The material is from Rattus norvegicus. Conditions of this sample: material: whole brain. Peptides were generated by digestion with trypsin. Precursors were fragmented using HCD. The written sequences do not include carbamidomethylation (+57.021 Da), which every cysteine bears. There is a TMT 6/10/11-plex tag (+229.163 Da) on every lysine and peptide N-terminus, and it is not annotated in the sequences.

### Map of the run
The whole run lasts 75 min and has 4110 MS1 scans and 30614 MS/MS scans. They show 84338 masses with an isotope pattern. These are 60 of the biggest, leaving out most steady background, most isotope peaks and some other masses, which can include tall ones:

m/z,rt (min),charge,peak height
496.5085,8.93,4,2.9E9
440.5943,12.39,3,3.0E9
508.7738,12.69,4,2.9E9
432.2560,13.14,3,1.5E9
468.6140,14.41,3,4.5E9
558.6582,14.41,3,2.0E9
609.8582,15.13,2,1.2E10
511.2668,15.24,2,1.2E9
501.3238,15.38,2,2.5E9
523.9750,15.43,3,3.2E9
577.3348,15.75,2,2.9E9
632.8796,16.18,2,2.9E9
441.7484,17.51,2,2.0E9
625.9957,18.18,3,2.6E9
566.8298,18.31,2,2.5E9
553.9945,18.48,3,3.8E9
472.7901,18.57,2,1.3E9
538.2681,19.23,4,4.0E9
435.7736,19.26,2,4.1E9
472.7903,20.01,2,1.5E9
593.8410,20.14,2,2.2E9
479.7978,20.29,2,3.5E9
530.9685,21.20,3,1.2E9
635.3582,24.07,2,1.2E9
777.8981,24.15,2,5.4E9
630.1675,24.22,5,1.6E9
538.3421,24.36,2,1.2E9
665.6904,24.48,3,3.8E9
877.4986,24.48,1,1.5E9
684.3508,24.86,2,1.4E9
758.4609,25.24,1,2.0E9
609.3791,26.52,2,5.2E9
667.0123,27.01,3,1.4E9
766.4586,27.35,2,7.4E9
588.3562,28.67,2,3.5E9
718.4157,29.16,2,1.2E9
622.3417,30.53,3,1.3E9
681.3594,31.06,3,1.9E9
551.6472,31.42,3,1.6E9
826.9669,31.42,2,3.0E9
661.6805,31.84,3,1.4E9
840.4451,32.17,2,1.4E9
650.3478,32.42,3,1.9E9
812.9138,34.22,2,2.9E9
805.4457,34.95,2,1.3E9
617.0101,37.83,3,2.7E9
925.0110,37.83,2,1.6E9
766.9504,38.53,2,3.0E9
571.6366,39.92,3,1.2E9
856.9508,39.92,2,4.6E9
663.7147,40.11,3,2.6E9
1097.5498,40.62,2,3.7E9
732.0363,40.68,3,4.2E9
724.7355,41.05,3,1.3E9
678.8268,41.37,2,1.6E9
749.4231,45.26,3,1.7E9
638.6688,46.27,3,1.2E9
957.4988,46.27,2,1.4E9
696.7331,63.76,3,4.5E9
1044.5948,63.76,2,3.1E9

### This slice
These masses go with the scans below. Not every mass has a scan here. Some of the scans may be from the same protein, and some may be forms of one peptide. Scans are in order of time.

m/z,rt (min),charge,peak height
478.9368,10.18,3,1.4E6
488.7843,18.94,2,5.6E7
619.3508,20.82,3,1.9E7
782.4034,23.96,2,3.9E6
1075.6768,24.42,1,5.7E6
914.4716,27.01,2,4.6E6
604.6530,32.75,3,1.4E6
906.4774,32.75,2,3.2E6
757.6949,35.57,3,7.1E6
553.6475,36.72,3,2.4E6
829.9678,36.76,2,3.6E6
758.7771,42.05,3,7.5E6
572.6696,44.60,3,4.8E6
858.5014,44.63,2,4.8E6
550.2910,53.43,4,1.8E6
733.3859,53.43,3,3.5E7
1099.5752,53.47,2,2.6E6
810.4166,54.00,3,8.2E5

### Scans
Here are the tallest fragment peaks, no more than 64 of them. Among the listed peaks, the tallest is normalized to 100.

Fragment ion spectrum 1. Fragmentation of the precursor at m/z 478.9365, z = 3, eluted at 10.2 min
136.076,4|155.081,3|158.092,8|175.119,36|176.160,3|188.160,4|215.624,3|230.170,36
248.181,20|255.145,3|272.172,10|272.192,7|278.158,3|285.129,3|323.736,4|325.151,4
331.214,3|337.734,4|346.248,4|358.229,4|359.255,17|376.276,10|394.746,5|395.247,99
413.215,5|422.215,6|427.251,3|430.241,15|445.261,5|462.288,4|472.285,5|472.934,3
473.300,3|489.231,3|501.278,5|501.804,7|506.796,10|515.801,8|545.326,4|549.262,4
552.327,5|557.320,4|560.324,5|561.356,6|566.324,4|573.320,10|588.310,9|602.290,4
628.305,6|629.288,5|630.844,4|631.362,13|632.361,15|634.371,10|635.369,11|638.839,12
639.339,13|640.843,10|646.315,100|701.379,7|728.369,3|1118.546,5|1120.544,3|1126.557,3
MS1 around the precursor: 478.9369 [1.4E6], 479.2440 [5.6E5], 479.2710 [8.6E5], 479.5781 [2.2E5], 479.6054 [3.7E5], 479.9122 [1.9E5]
Peptide: SKDPGSTER
Confidence in the match: confident
Ions assigned:
136.076,4 <?>|155.081,3 <internal PG>|158.092,8 <y1-NH3>|175.119,36 <y1>|176.160,3 <?>|188.160,4 <?>|215.624,3 <?>|230.170,36 <tag ion>
248.181,20 <?>|255.145,3 <?>|272.172,10 <?>|272.192,7 <?>|278.158,3 <?>|285.129,3 <?>|323.736,4 <?>|325.151,4 <?>
331.214,3 <?>|337.734,4 <b2²⁺>|346.248,4 <?>|358.229,4 <?>|359.255,17 <?>|376.276,10 <?>|394.746,5 <?>|395.247,99 <b3²⁺>
413.215,5 <?>|422.215,6 <?>|427.251,3 <?>|430.241,15 <?>|445.261,5 <?>|462.288,4 <?>|472.285,5 <b5²⁺>|472.934,3 <parent-H2O³⁺>
473.300,3 <?>|489.231,3 <?>|501.278,5 <?>|501.804,7 <?>|506.796,10 <b6-H2O²⁺>|515.801,8 <b6²⁺>|545.326,4 <?>|549.262,4 <y5>
552.327,5 <?>|557.320,4 <b7-H2O²⁺>|560.324,5 <?>|561.356,6 <?>|566.324,4 <b7²⁺>|573.320,10 <?>|588.310,9 <?>|602.290,4 <?>
628.305,6 <y6-H2O>|629.288,5 <y6-NH3>|630.844,4 <b8²⁺>|631.362,13 <?>|632.361,15 <?>|634.371,10 <?>|635.369,11 <?>|638.839,12 <?>
639.339,13 <?>|640.843,10 <?>|646.315,100 <y6>|701.379,7 <?>|728.369,3 <?>|1118.546,5 <?>|1120.544,3 <?>|1126.557,3 <?>

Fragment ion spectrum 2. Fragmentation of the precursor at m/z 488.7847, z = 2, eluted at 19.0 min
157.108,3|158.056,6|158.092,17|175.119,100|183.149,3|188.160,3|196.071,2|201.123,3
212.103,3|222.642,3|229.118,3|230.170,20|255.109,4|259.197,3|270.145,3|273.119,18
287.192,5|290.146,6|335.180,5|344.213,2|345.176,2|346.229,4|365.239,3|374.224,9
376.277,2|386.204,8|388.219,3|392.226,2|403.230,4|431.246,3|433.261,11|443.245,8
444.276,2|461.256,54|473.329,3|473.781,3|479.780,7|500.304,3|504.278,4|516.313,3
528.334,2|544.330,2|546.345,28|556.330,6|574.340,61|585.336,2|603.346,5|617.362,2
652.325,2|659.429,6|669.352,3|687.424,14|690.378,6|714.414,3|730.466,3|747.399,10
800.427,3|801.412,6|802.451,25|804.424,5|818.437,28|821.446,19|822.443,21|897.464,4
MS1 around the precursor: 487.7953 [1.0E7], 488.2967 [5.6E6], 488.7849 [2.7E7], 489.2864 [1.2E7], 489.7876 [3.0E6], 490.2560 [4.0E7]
Peptide: GSSILDR
Confidence in the match: possible
Also possible: GSSLLDR - possible
Ions assigned under the best match:
157.108,3 <y1-H2O>|158.056,6 <?>|158.092,17 <y1-NH3>|175.119,100 <y1>|183.149,3 <?>|188.160,3 <?>|196.071,2 <?>|201.123,3 <internal SI>
212.103,3 <?>|222.642,3 <?>|229.118,3 <internal LD>|230.170,20 <tag ion>|255.109,4 <?>|259.197,3 <a1>|270.145,3 <?>|273.119,18 <y2-NH3>
287.192,5 <b1>|290.146,6 <y2>|335.180,5 <?>|344.213,2 <?>|345.176,2 <?>|346.229,4 <a2>|365.239,3 <?>|374.224,9 <b2>
376.277,2 <?>|386.204,8 <y3-NH3>|388.219,3 <?>|392.226,2 <?>|403.230,4 <y3>|431.246,3 <?>|433.261,11 <a3>|443.245,8 <b3-H2O>
444.276,2 <?>|461.256,54 <b3>|473.329,3 <?>|473.781,3 <?>|479.780,7 <parent-H2O²⁺>|500.304,3 <?>|504.278,4 <?>|516.313,3 <y4>
528.334,2 <?>|544.330,2 <?>|546.345,28 <a4>|556.330,6 <b4-H2O>|574.340,61 <b4>|585.336,2 <y5-H2O>|603.346,5 <y5>|617.362,2 <?>
652.325,2 <?>|659.429,6 <a5>|669.352,3 <?>|687.424,14 <b5>|690.378,6 <y6>|714.414,3 <?>|730.466,3 <?>|747.399,10 <?>
800.427,3 <?>|801.412,6 <?>|802.451,25 <b6>|804.424,5 <?>|818.437,28 <?>|821.446,19 <?>|822.443,21 <?>|897.464,4 <?>

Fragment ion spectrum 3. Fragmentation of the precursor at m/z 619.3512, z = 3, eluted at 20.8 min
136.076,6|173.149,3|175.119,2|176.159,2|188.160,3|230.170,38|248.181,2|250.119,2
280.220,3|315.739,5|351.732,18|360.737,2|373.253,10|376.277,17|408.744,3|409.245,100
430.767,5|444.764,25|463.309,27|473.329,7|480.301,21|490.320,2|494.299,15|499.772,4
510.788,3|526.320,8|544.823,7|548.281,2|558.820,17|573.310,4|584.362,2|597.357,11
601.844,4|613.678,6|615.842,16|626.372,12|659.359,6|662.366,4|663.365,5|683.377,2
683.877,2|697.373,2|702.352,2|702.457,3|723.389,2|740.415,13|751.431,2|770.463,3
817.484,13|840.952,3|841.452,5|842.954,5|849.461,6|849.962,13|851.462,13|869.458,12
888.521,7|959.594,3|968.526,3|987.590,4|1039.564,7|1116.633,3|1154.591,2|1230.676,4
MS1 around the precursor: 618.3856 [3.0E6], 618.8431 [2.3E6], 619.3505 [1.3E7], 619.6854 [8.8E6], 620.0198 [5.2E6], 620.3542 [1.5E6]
Peptide: KDDAVENYSK
Confidence in the match: confident
Ions assigned:
136.076,6 <Imm-Y>|173.149,3 <?>|175.119,2 <?>|176.159,2 <?>|188.160,3 <?>|230.170,38 <tag ion>|248.181,2 <?>|250.119,2 <?>
280.220,3 <?>|315.739,5 <?>|351.732,18 <b2²⁺>|360.737,2 <?>|373.253,10 <?>|376.277,17 <y1>|408.744,3 <?>|409.245,100 <b3²⁺>
430.767,5 <?>|444.764,25 <b4²⁺>|463.309,27 <y2>|473.329,7 <?>|480.301,21 <?>|490.320,2 <?>|494.299,15 <b5²⁺>|499.772,4 <?>
510.788,3 <?>|526.320,8 <?>|544.823,7 <?>|548.281,2 <?>|558.820,17 <b6²⁺>|573.310,4 <?>|584.362,2 <?>|597.357,11 <?>
601.844,4 <?>|613.678,6 <parent-NH3³⁺>|615.842,16 <b7²⁺>|626.372,12 <y3>|659.359,6 <?>|662.366,4 <?>|663.365,5 <?>|683.377,2 <?>
683.877,2 <?>|697.373,2 <b8²⁺>|702.352,2 <?>|702.457,3 <b2>|723.389,2 <y4-NH3>|740.415,13 <y4>|751.431,2 <?>|770.463,3 <?>
817.484,13 <b3>|840.952,3 <?>|841.452,5 <?>|842.954,5 <?>|849.461,6 <?>|849.962,13 <?>|851.462,13 <?>|869.458,12 <y5>
888.521,7 <b4>|959.594,3 <a5>|968.526,3 <y6>|987.590,4 <b5>|1039.564,7 <y7>|1116.633,3 <b6>|1154.591,2 <y8>|1230.676,4 <b7>

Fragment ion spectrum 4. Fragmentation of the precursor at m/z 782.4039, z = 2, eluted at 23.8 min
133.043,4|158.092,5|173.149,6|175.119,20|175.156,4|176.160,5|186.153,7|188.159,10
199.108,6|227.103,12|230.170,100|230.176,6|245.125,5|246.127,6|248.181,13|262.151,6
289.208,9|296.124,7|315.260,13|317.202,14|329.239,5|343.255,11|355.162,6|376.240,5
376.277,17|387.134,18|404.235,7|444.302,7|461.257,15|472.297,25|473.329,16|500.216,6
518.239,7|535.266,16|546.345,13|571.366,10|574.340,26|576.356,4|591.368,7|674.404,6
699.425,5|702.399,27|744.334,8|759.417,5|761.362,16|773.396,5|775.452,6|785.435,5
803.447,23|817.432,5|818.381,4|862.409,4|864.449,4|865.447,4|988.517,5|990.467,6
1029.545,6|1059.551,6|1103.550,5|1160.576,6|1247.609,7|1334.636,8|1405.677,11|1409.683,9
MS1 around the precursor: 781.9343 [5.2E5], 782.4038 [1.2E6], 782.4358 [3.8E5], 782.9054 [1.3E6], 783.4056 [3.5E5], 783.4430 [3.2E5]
Peptide: SSGLQTPECLSR
Confidence in the match: confident
Ions assigned:
133.043,4 <Imm-C(cam)>|158.092,5 <y1-NH3>|173.149,6 <?>|175.119,20 <y1>|175.156,4 <?>|176.160,5 <?>|186.153,7 <?>|188.159,10 <?>
199.108,6 <?>|227.103,12 <?>|230.170,100 <tag ion>|230.176,6 <?>|245.125,5 <y2-NH3>|246.127,6 <?>|248.181,13 <?>|262.151,6 <y2>
289.208,9 <a1>|296.124,7 <?>|315.260,13 <?>|317.202,14 <b1>|329.239,5 <?>|343.255,11 <?>|355.162,6 <?>|376.240,5 <a2>
376.277,17 <?>|387.134,18 <internal PEC>|404.235,7 <b2>|444.302,7 <?>|461.257,15 <b3>|472.297,25 <?>|473.329,16 <?>|500.216,6 <internal PECL>
518.239,7 <y4-NH3>|535.266,16 <y4>|546.345,13 <a4>|571.366,10 <?>|574.340,26 <b4>|576.356,4 <?>|591.368,7 <?>|674.404,6 <a5>
699.425,5 <?>|702.399,27 <b5>|744.334,8 <y6-NH3>|759.417,5 <?>|761.362,16 <y6>|773.396,5 <parent-H2O²⁺>|775.452,6 <a6>|785.435,5 <b6-H2O>
803.447,23 <b6>|817.432,5 <?>|818.381,4 <?>|862.409,4 <y7>|864.449,4 <?>|865.447,4 <?>|988.517,5 <?>|990.467,6 <y8>
1029.545,6 <b8>|1059.551,6 <?>|1103.550,5 <y9>|1160.576,6 <y10>|1247.609,7 <y11>|1334.636,8 <?>|1405.677,11 <?>|1409.683,9 <?>

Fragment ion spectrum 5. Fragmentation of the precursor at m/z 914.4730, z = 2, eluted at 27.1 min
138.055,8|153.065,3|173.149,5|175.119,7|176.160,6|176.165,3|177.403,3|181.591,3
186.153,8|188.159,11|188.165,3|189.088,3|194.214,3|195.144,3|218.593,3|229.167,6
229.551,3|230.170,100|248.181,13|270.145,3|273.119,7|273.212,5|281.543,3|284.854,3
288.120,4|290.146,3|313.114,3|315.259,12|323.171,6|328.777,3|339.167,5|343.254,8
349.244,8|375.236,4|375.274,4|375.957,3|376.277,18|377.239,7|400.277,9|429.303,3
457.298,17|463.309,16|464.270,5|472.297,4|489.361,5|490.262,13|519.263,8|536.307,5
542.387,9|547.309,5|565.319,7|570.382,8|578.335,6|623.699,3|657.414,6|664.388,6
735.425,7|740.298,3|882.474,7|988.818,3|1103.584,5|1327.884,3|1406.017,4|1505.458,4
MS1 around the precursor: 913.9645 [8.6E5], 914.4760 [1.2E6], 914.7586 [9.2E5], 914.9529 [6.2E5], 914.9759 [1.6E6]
Peptide: LGGISSTEEM[+15.9949]DSK
Confidence in the match: confident
Ions assigned:
138.055,8 <?>|153.065,3 <?>|173.149,5 <?>|175.119,7 <?>|176.160,6 <?>|176.165,3 <?>|177.403,3 <?>|181.591,3 <?>
186.153,8 <?>|188.159,11 <?>|188.165,3 <?>|189.088,3 <?>|194.214,3 <?>|195.144,3 <?>|218.593,3 <?>|229.167,6 <?>
229.551,3 <?>|230.170,100 <tag ion>|248.181,13 <?>|270.145,3 <?>|273.119,7 <?>|273.212,5 <?>|281.543,3 <?>|284.854,3 <?>
288.120,4 <?>|290.146,3 <?>|313.114,3 <?>|315.259,12 <a1>|323.171,6 <?>|328.777,3 <?>|339.167,5 <?>|343.254,8 <b1>
349.244,8 <?>|375.236,4 <?>|375.274,4 <?>|375.957,3 <?>|376.277,18 <y1>|377.239,7 <?>|400.277,9 <b2>|429.303,3 <a3>
457.298,17 <b3>|463.309,16 <y2>|464.270,5 <?>|472.297,4 <?>|489.361,5 <?>|490.262,13 <?>|519.263,8 <?>|536.307,5 <?>
542.387,9 <a4>|547.309,5 <?>|565.319,7 <?>|570.382,8 <b4>|578.335,6 <y3>|623.699,3 <?>|657.414,6 <b5>|664.388,6 <?>
735.425,7 <?>|740.298,3 <?>|882.474,7 <parent-CH4SO²⁺>|988.818,3 <?>|1103.584,5 <b9>|1327.884,3 <?>|1406.017,4 <?>|1505.458,4 <?>

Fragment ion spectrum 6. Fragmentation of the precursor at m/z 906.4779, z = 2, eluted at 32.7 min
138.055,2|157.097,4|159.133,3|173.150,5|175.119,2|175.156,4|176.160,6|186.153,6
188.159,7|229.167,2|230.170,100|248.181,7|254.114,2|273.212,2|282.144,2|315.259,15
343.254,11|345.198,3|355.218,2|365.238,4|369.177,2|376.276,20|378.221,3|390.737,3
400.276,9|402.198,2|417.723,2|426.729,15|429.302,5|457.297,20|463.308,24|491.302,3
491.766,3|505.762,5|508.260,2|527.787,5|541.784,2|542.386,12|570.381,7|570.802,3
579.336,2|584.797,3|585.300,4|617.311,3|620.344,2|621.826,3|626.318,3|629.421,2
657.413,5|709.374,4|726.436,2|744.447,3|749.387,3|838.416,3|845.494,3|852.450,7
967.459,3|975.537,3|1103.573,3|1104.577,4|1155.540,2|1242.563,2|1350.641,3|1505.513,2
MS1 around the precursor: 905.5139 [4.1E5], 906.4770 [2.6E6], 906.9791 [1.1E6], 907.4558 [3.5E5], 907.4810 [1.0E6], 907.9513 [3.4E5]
Compared with scan 5, the neutral mass is about 15.99 Da lighter. The peaks in common include that scan's b1, b2, b3, b4, b5, b9, y1 and y2.
Peptide: LGGISSTEEMDSK
Confidence in the match: confident
Ions assigned:
138.055,2 <?>|157.097,4 <?>|159.133,3 <?>|173.150,5 <?>|175.119,2 <?>|175.156,4 <?>|176.160,6 <?>|186.153,6 <?>
188.159,7 <?>|229.167,2 <?>|230.170,100 <tag ion>|248.181,7 <?>|254.114,2 <?>|273.212,2 <?>|282.144,2 <?>|315.259,15 <a1>
343.254,11 <b1>|345.198,3 <?>|355.218,2 <?>|365.238,4 <?>|369.177,2 <?>|376.276,20 <y1>|378.221,3 <?>|390.737,3 <?>
400.276,9 <b2>|402.198,2 <?>|417.723,2 <?>|426.729,15 <?>|429.302,5 <a3>|457.297,20 <b3>|463.308,24 <y2>|491.302,3 <?>
491.766,3 <?>|505.762,5 <?>|508.260,2 <?>|527.787,5 <?>|541.784,2 <?>|542.386,12 <a4>|570.381,7 <b4>|570.802,3 <?>
579.336,2 <?>|584.797,3 <?>|585.300,4 <?>|617.311,3 <?>|620.344,2 <?>|621.826,3 <?>|626.318,3 <?>|629.421,2 <a5>
657.413,5 <b5>|709.374,4 <y4>|726.436,2 <b6-H2O>|744.447,3 <b6>|749.387,3 <?>|838.416,3 <y5>|845.494,3 <b7>|852.450,7 <?>
967.459,3 <y6>|975.537,3 <?>|1103.573,3 <b9>|1104.577,4 <?>|1155.540,2 <y8>|1242.563,2 <y9>|1350.641,3 <?>|1505.513,2 <?>

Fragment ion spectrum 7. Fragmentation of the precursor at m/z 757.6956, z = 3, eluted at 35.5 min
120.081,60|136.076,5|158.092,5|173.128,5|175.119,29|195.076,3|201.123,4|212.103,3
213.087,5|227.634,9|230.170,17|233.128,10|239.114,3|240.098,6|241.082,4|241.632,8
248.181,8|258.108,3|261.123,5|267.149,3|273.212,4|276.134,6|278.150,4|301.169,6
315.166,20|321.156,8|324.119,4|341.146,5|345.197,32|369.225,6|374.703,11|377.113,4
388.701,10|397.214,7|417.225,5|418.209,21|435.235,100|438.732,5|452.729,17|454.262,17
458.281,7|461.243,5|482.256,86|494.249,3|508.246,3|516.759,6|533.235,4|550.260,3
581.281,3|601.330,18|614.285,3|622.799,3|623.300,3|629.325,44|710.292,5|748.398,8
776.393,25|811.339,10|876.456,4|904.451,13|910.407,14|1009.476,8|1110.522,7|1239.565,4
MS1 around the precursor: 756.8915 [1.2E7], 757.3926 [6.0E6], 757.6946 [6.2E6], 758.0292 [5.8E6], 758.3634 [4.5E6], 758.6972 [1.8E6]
Peptide: DHFFQQETVVTCDPYR
Confidence in the match: confident
Ions assigned:
120.081,60 <Imm-F>|136.076,5 <Imm-Y>|158.092,5 <y1-NH3>|173.128,5 <internal TV-CO>|175.119,29 <y1>|195.076,3 <?>|201.123,4 <internal TV>|212.103,3 <?>
213.087,5 <internal DP>|227.634,9 <?>|230.170,17 <tag ion>|233.128,10 <internal PY-CO>|239.114,3 <?>|240.098,6 <internal QE-H2O>|241.082,4 <?>|241.632,8 <b2²⁺>
248.181,8 <?>|258.108,3 <internal QE>|261.123,5 <internal PY>|267.149,3 <?>|273.212,4 <?>|276.134,6 <internal FQ>|278.150,4 <?>|301.169,6 <?>
315.166,20 <b3²⁺>|321.156,8 <y2-NH3>|324.119,4 <?>|341.146,5 <?>|345.197,32 <b1>|369.225,6 <?>|374.703,11 <?>|377.113,4 <internal TCD>
388.701,10 <b4²⁺>|397.214,7 <?>|417.225,5 <y3-H2O>|418.209,21 <y3-NH3>|435.235,100 <y3>|438.732,5 <?>|452.729,17 <b5²⁺>|454.262,17 <a2>
458.281,7 <?>|461.243,5 <?>|482.256,86 <b2>|494.249,3 <?>|508.246,3 <b6-NH3²⁺>|516.759,6 <b6²⁺>|533.235,4 <y4-NH3>|550.260,3 <y4>
581.281,3 <b7²⁺>|601.330,18 <a3>|614.285,3 <?>|622.799,3 <b8-H2O²⁺>|623.300,3 <b8-H2O²⁺ M+1>|629.325,44 <b3>|710.292,5 <y5>|748.398,8 <a4>
776.393,25 <b4>|811.339,10 <y6>|876.456,4 <a5>|904.451,13 <b5>|910.407,14 <y7>|1009.476,8 <y8>|1110.522,7 <y9>|1239.565,4 <y10>

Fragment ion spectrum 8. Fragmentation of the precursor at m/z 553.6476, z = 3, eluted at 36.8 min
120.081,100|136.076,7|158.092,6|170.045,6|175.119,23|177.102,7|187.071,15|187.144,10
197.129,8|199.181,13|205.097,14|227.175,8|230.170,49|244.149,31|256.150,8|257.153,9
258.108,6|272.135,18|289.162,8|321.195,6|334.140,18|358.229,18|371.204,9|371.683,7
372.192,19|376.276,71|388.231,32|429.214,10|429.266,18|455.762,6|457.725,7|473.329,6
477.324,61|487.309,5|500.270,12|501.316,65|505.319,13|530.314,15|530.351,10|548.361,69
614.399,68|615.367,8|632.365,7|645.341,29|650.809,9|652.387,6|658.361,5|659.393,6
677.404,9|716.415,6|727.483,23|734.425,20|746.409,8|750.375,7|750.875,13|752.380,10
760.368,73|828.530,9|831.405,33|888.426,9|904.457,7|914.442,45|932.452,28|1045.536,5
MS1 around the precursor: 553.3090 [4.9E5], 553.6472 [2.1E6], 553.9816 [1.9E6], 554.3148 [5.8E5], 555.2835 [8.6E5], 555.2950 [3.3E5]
Peptide: QATDDATLLIVNR
Confidence in the match: confident
Ions assigned:
120.081,100 <?>|136.076,7 <?>|158.092,6 <y1-NH3>|170.045,6 <?>|175.119,23 <y1>|177.102,7 <?>|187.071,15 <internal DA>|187.144,10 <?>
197.129,8 <?>|199.181,13 <internal LL-CO>|205.097,14 <?>|227.175,8 <internal LL>|230.170,49 <tag ion>|244.149,31 <?>|256.150,8 <?>|257.153,9 <?>
258.108,6 <?>|272.135,18 <y2-NH3>|289.162,8 <y2>|321.195,6 <?>|334.140,18 <?>|358.229,18 <b1>|371.204,9 <y3-NH3>|371.683,7 <?>
372.192,19 <?>|376.276,71 <?>|388.231,32 <y3>|429.214,10 <?>|429.266,18 <b2>|455.762,6 <?>|457.725,7 <?>|473.329,6 <?>
477.324,61 <?>|487.309,5 <?>|500.270,12 <?>|501.316,65 <y4>|505.319,13 <?>|530.314,15 <b3>|530.351,10 <?>|548.361,69 <?>
614.399,68 <y5>|615.367,8 <?>|632.365,7 <?>|645.341,29 <b4>|650.809,9 <?>|652.387,6 <?>|658.361,5 <?>|659.393,6 <?>
677.404,9 <?>|716.415,6 <?>|727.483,23 <y6>|734.425,20 <?>|746.409,8 <?>|750.375,7 <?>|750.875,13 <?>|752.380,10 <?>
760.368,73 <b5>|828.530,9 <y7>|831.405,33 <b6>|888.426,9 <?>|904.457,7 <a7>|914.442,45 <b7-H2O>|932.452,28 <b7>|1045.536,5 <b8>

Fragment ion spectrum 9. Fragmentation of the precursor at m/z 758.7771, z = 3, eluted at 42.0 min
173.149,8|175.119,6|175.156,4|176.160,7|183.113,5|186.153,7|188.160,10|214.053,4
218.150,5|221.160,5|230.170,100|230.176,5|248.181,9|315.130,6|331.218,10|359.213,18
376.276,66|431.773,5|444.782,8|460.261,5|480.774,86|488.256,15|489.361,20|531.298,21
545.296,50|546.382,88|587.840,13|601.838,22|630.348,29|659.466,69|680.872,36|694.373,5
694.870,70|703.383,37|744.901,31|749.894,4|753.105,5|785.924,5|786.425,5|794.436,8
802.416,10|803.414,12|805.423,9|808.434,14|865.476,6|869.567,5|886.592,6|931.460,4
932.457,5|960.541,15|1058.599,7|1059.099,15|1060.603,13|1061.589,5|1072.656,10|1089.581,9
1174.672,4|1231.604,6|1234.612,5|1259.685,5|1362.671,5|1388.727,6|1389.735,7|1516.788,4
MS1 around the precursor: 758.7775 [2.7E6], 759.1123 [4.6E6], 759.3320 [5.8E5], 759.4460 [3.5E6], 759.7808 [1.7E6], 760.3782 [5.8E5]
Peptide: EEKDELGEQVLGLK
Confidence in the match: confident
Ions assigned:
173.149,8 <?>|175.119,6 <?>|175.156,4 <?>|176.160,7 <?>|183.113,5 <?>|186.153,7 <?>|188.160,10 <?>|214.053,4 <?>
218.150,5 <?>|221.160,5 <?>|230.170,100 <tag ion>|230.176,5 <?>|248.181,9 <?>|315.130,6 <internal GEQ>|331.218,10 <a1>|359.213,18 <b1>
376.276,66 <y1>|431.773,5 <?>|444.782,8 <?>|460.261,5 <a2>|480.774,86 <b4²⁺>|488.256,15 <b2>|489.361,20 <y2>|531.298,21 <?>
545.296,50 <b5²⁺>|546.382,88 <y3>|587.840,13 <?>|601.838,22 <b6²⁺>|630.348,29 <b7²⁺>|659.466,69 <y4>|680.872,36 <?>|694.373,5 <?>
694.870,70 <b8²⁺>|703.383,37 <?>|744.901,31 <?>|749.894,4 <b9-H2O²⁺>|753.105,5 <parent-NH3³⁺>|785.924,5 <?>|786.425,5 <?>|794.436,8 <?>
802.416,10 <?>|803.414,12 <?>|805.423,9 <?>|808.434,14 <b10²⁺>|865.476,6 <?>|869.567,5 <y6-NH3>|886.592,6 <y6>|931.460,4 <?>
932.457,5 <?>|960.541,15 <b4>|1058.599,7 <?>|1059.099,15 <?>|1060.603,13 <?>|1061.589,5 <a5>|1072.656,10 <y8>|1089.581,9 <b5>
1174.672,4 <?>|1231.604,6 <?>|1234.612,5 <?>|1259.685,5 <b7>|1362.671,5 <?>|1388.727,6 <b8>|1389.735,7 <b8 M+1>|1516.788,4 <b9>

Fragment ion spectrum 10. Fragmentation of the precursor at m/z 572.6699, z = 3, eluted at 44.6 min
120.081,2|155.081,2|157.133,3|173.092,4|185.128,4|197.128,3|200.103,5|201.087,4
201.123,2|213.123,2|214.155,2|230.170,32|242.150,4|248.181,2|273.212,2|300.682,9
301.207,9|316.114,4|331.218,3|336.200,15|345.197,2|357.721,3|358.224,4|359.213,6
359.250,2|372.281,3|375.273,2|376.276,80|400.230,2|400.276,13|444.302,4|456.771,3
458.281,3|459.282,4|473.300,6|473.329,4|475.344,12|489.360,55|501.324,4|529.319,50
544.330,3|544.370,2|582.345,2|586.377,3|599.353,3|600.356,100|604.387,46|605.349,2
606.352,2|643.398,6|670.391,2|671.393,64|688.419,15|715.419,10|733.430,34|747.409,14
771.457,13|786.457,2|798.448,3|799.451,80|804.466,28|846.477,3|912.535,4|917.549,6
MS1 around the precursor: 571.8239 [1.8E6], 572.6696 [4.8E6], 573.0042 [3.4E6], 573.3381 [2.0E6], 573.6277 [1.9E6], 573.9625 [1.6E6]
Peptide: AVEAAQLAEDLK
Confidence in the match: confident
Ions assigned:
120.081,2 <?>|155.081,2 <?>|157.133,3 <internal LA-CO>|173.092,4 <internal EA-CO>|185.128,4 <internal LA>|197.128,3 <?>|200.103,5 <internal AQ>|201.087,4 <internal EA>
201.123,2 <?>|213.123,2 <?>|214.155,2 <internal QL-CO>|230.170,32 <tag ion>|242.150,4 <internal QL>|248.181,2 <?>|273.212,2 <a1>|300.682,9 <?>
301.207,9 <b1>|316.114,4 <internal AED>|331.218,3 <?>|336.200,15 <?>|345.197,2 <?>|357.721,3 <?>|358.224,4 <?>|359.213,6 <?>
359.250,2 <y1-NH3>|372.281,3 <a2>|375.273,2 <?>|376.276,80 <y1>|400.230,2 <?>|400.276,13 <b2>|444.302,4 <?>|456.771,3 <?>
458.281,3 <?>|459.282,4 <y6²⁺>|473.300,6 <?>|473.329,4 <?>|475.344,12 <?>|489.360,55 <y2>|501.324,4 <a3>|529.319,50 <b3>
544.330,3 <?>|544.370,2 <?>|582.345,2 <b4-H2O>|586.377,3 <y3-H2O>|599.353,3 <?>|600.356,100 <b4>|604.387,46 <y3>|605.349,2 <?>
606.352,2 <?>|643.398,6 <a5>|670.391,2 <?>|671.393,64 <b5>|688.419,15 <?>|715.419,10 <y4-H2O>|733.430,34 <y4>|747.409,14 <?>
771.457,13 <a6>|786.457,2 <y5-H2O>|798.448,3 <?>|799.451,80 <b6>|804.466,28 <y5>|846.477,3 <?>|912.535,4 <b7>|917.549,6 <y6>

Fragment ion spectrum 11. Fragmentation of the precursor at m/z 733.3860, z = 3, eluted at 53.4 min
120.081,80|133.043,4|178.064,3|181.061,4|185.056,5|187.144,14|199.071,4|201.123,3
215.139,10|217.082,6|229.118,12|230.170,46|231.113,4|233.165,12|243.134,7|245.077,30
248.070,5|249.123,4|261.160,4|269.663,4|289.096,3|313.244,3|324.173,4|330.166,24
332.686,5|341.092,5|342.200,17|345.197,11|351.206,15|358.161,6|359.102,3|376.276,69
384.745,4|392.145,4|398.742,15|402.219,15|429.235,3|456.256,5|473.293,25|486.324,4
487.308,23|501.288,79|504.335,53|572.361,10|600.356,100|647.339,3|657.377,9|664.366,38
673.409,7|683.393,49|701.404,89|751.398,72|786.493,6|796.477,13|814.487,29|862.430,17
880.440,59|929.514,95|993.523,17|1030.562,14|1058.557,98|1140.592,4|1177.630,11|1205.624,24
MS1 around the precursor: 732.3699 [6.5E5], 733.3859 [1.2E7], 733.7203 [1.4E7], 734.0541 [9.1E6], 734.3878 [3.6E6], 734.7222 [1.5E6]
Peptide: DGVVTIDEFIESCQK
Confidence in the match: confident
Ions assigned:
120.081,80 <Imm-F>|133.043,4 <Imm-C(cam)>|178.064,3 <?>|181.061,4 <?>|185.056,5 <?>|187.144,14 <internal TI-CO>|199.071,4 <internal ES-H2O>|201.123,3 <internal VT>
215.139,10 <internal TI>|217.082,6 <internal ES>|229.118,12 <internal ID>|230.170,46 <tag ion>|231.113,4 <?>|233.165,12 <internal FI-CO>|243.134,7 <internal IE>|245.077,30 <internal DE>
248.070,5 <internal SC>|249.123,4 <?>|261.160,4 <internal FI>|269.663,4 <?>|289.096,3 <internal CQ>|313.244,3 <?>|324.173,4 <y3-NH3²⁺>|330.166,24 <internal TID>
332.686,5 <y3²⁺>|341.092,5 <?>|342.200,17 <?>|345.197,11 <b1>|351.206,15 <?>|358.161,6 <internal IDE>|359.102,3 <?>|376.276,69 <y1>
384.745,4 <?>|392.145,4 <internal DEF>|398.742,15 <?>|402.219,15 <b2>|429.235,3 <internal VTID>|456.256,5 <?>|473.293,25 <a3>|486.324,4 <y2-H2O>
487.308,23 <y2-NH3>|501.288,79 <b3>|504.335,53 <y2>|572.361,10 <a4>|600.356,100 <b4>|647.339,3 <y3-NH3>|657.377,9 <?>|664.366,38 <y3>
673.409,7 <a5>|683.393,49 <b5-H2O>|701.404,89 <b5>|751.398,72 <y4>|786.493,6 <a6>|796.477,13 <b6-H2O>|814.487,29 <b6>|862.430,17 <y5-H2O>
880.440,59 <y5>|929.514,95 <b7>|993.523,17 <y6>|1030.562,14 <a8>|1058.557,98 <b8>|1140.592,4 <y7>|1177.630,11 <a9>|1205.624,24 <b9>

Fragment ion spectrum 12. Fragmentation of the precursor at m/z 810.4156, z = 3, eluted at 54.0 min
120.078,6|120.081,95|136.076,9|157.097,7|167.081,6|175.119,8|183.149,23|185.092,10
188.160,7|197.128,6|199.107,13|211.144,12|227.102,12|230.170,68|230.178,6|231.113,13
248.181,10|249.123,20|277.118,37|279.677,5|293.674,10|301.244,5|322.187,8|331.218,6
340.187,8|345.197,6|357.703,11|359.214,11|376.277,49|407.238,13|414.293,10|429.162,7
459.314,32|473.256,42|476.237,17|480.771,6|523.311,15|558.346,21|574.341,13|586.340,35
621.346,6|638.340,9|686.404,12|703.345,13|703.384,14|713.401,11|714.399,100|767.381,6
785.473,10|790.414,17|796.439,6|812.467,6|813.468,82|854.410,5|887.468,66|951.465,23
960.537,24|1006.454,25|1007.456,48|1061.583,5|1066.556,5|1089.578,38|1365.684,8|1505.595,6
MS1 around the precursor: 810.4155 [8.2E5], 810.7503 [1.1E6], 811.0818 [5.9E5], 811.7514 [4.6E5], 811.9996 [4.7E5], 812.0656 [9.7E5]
Peptide: ENIQVFEFELPSEDM[+15.9949]K
Confidence in the match: confident
Ions assigned:
120.078,6 <?>|120.081,95 <Imm-F>|136.076,9 <?>|157.097,7 <internal PS-CO>|167.081,6 <internal PS-H2O>|175.119,8 <?>|183.149,23 <internal LP-CO>|185.092,10 <internal PS>
188.160,7 <?>|197.128,6 <?>|199.107,13 <?>|211.144,12 <internal LP>|227.102,12 <?>|230.170,68 <tag ion>|230.178,6 <?>|231.113,13 <?>
248.181,10 <?>|249.123,20 <internal FE-CO>|277.118,37 <internal FE>|279.677,5 <?>|293.674,10 <?>|301.244,5 <?>|322.187,8 <?>|331.218,6 <a1>
340.187,8 <internal ELP>|345.197,6 <?>|357.703,11 <?>|359.214,11 <b1>|376.277,49 <y1>|407.238,13 <?>|414.293,10 <?>|429.162,7 <internal PSED>
459.314,32 <y2-CH4SO>|473.256,42 <b2>|476.237,17 <y6²⁺>|480.771,6 <?>|523.311,15 <y2>|558.346,21 <a3>|574.341,13 <y3-CH4SO>|586.340,35 <b3>
621.346,6 <?>|638.340,9 <y3>|686.404,12 <a4>|703.345,13 <?>|703.384,14 <y4-CH4SO>|713.401,11 <?>|714.399,100 <b4>|767.381,6 <y4>
785.473,10 <a5>|790.414,17 <y5-CH4SO>|796.439,6 <b5-NH3>|812.467,6 <?>|813.468,82 <b5>|854.410,5 <y5>|887.468,66 <y6-CH4SO>|951.465,23 <y6>
960.537,24 <b6>|1006.454,25 <?>|1007.456,48 <?>|1061.583,5 <a7>|1066.556,5 <?>|1089.578,38 <b7>|1365.684,8 <b9>|1505.595,6 <?>

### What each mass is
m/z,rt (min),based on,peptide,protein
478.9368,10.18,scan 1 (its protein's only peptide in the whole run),SKDPGSTER,Zmynd8 (rests on one peptide)
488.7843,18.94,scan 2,GSSILDR (I or L uncertain),Cops4
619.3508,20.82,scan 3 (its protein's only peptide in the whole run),KDDAVENYSK,Strbp (rests on one peptide)
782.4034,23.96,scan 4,SSGLQTPECLSR,Foxk1
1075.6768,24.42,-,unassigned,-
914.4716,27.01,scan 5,LGGISSTEEM[+15.9949]DSK,Rnf40
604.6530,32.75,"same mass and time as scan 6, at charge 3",LGGISSTEEMDSK,Rnf40
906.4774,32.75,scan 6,LGGISSTEEMDSK,Rnf40
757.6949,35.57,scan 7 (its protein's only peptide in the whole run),DHFFQQETVVTCDPYR,Spred1 (rests on one peptide)
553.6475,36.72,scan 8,QATDDATLLIVNR,Rnf40
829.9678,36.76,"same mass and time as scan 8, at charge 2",QATDDATLLIVNR,Rnf40
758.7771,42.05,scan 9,EEKDELGEQVLGLK,Rnf40
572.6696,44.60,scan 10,AVEAAQLAEDLK,Rnf40
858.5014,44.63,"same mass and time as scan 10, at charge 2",AVEAAQLAEDLK,Rnf40
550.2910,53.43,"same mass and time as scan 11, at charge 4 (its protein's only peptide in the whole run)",DGVVTIDEFIESCQK,Kcnip4 (rests on one peptide)
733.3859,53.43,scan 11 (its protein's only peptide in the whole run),DGVVTIDEFIESCQK,Kcnip4 (rests on one peptide)
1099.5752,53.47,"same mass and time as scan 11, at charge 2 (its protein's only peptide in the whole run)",DGVVTIDEFIESCQK,Kcnip4 (rests on one peptide)
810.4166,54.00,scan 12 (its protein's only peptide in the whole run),ENIQVFEFELPSEDM[+15.9949]K,Akr1c19 (rests on one peptide)

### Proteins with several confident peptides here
- Scans 5, 6, 8, 9 and 10: 4 peptides of E3 ubiquitin-protein ligase BRE1B (Rnf40, Q8CJB9). These scans cover residues 38-50, 84-96, 806-819 and 864-875 of its 1002 residues.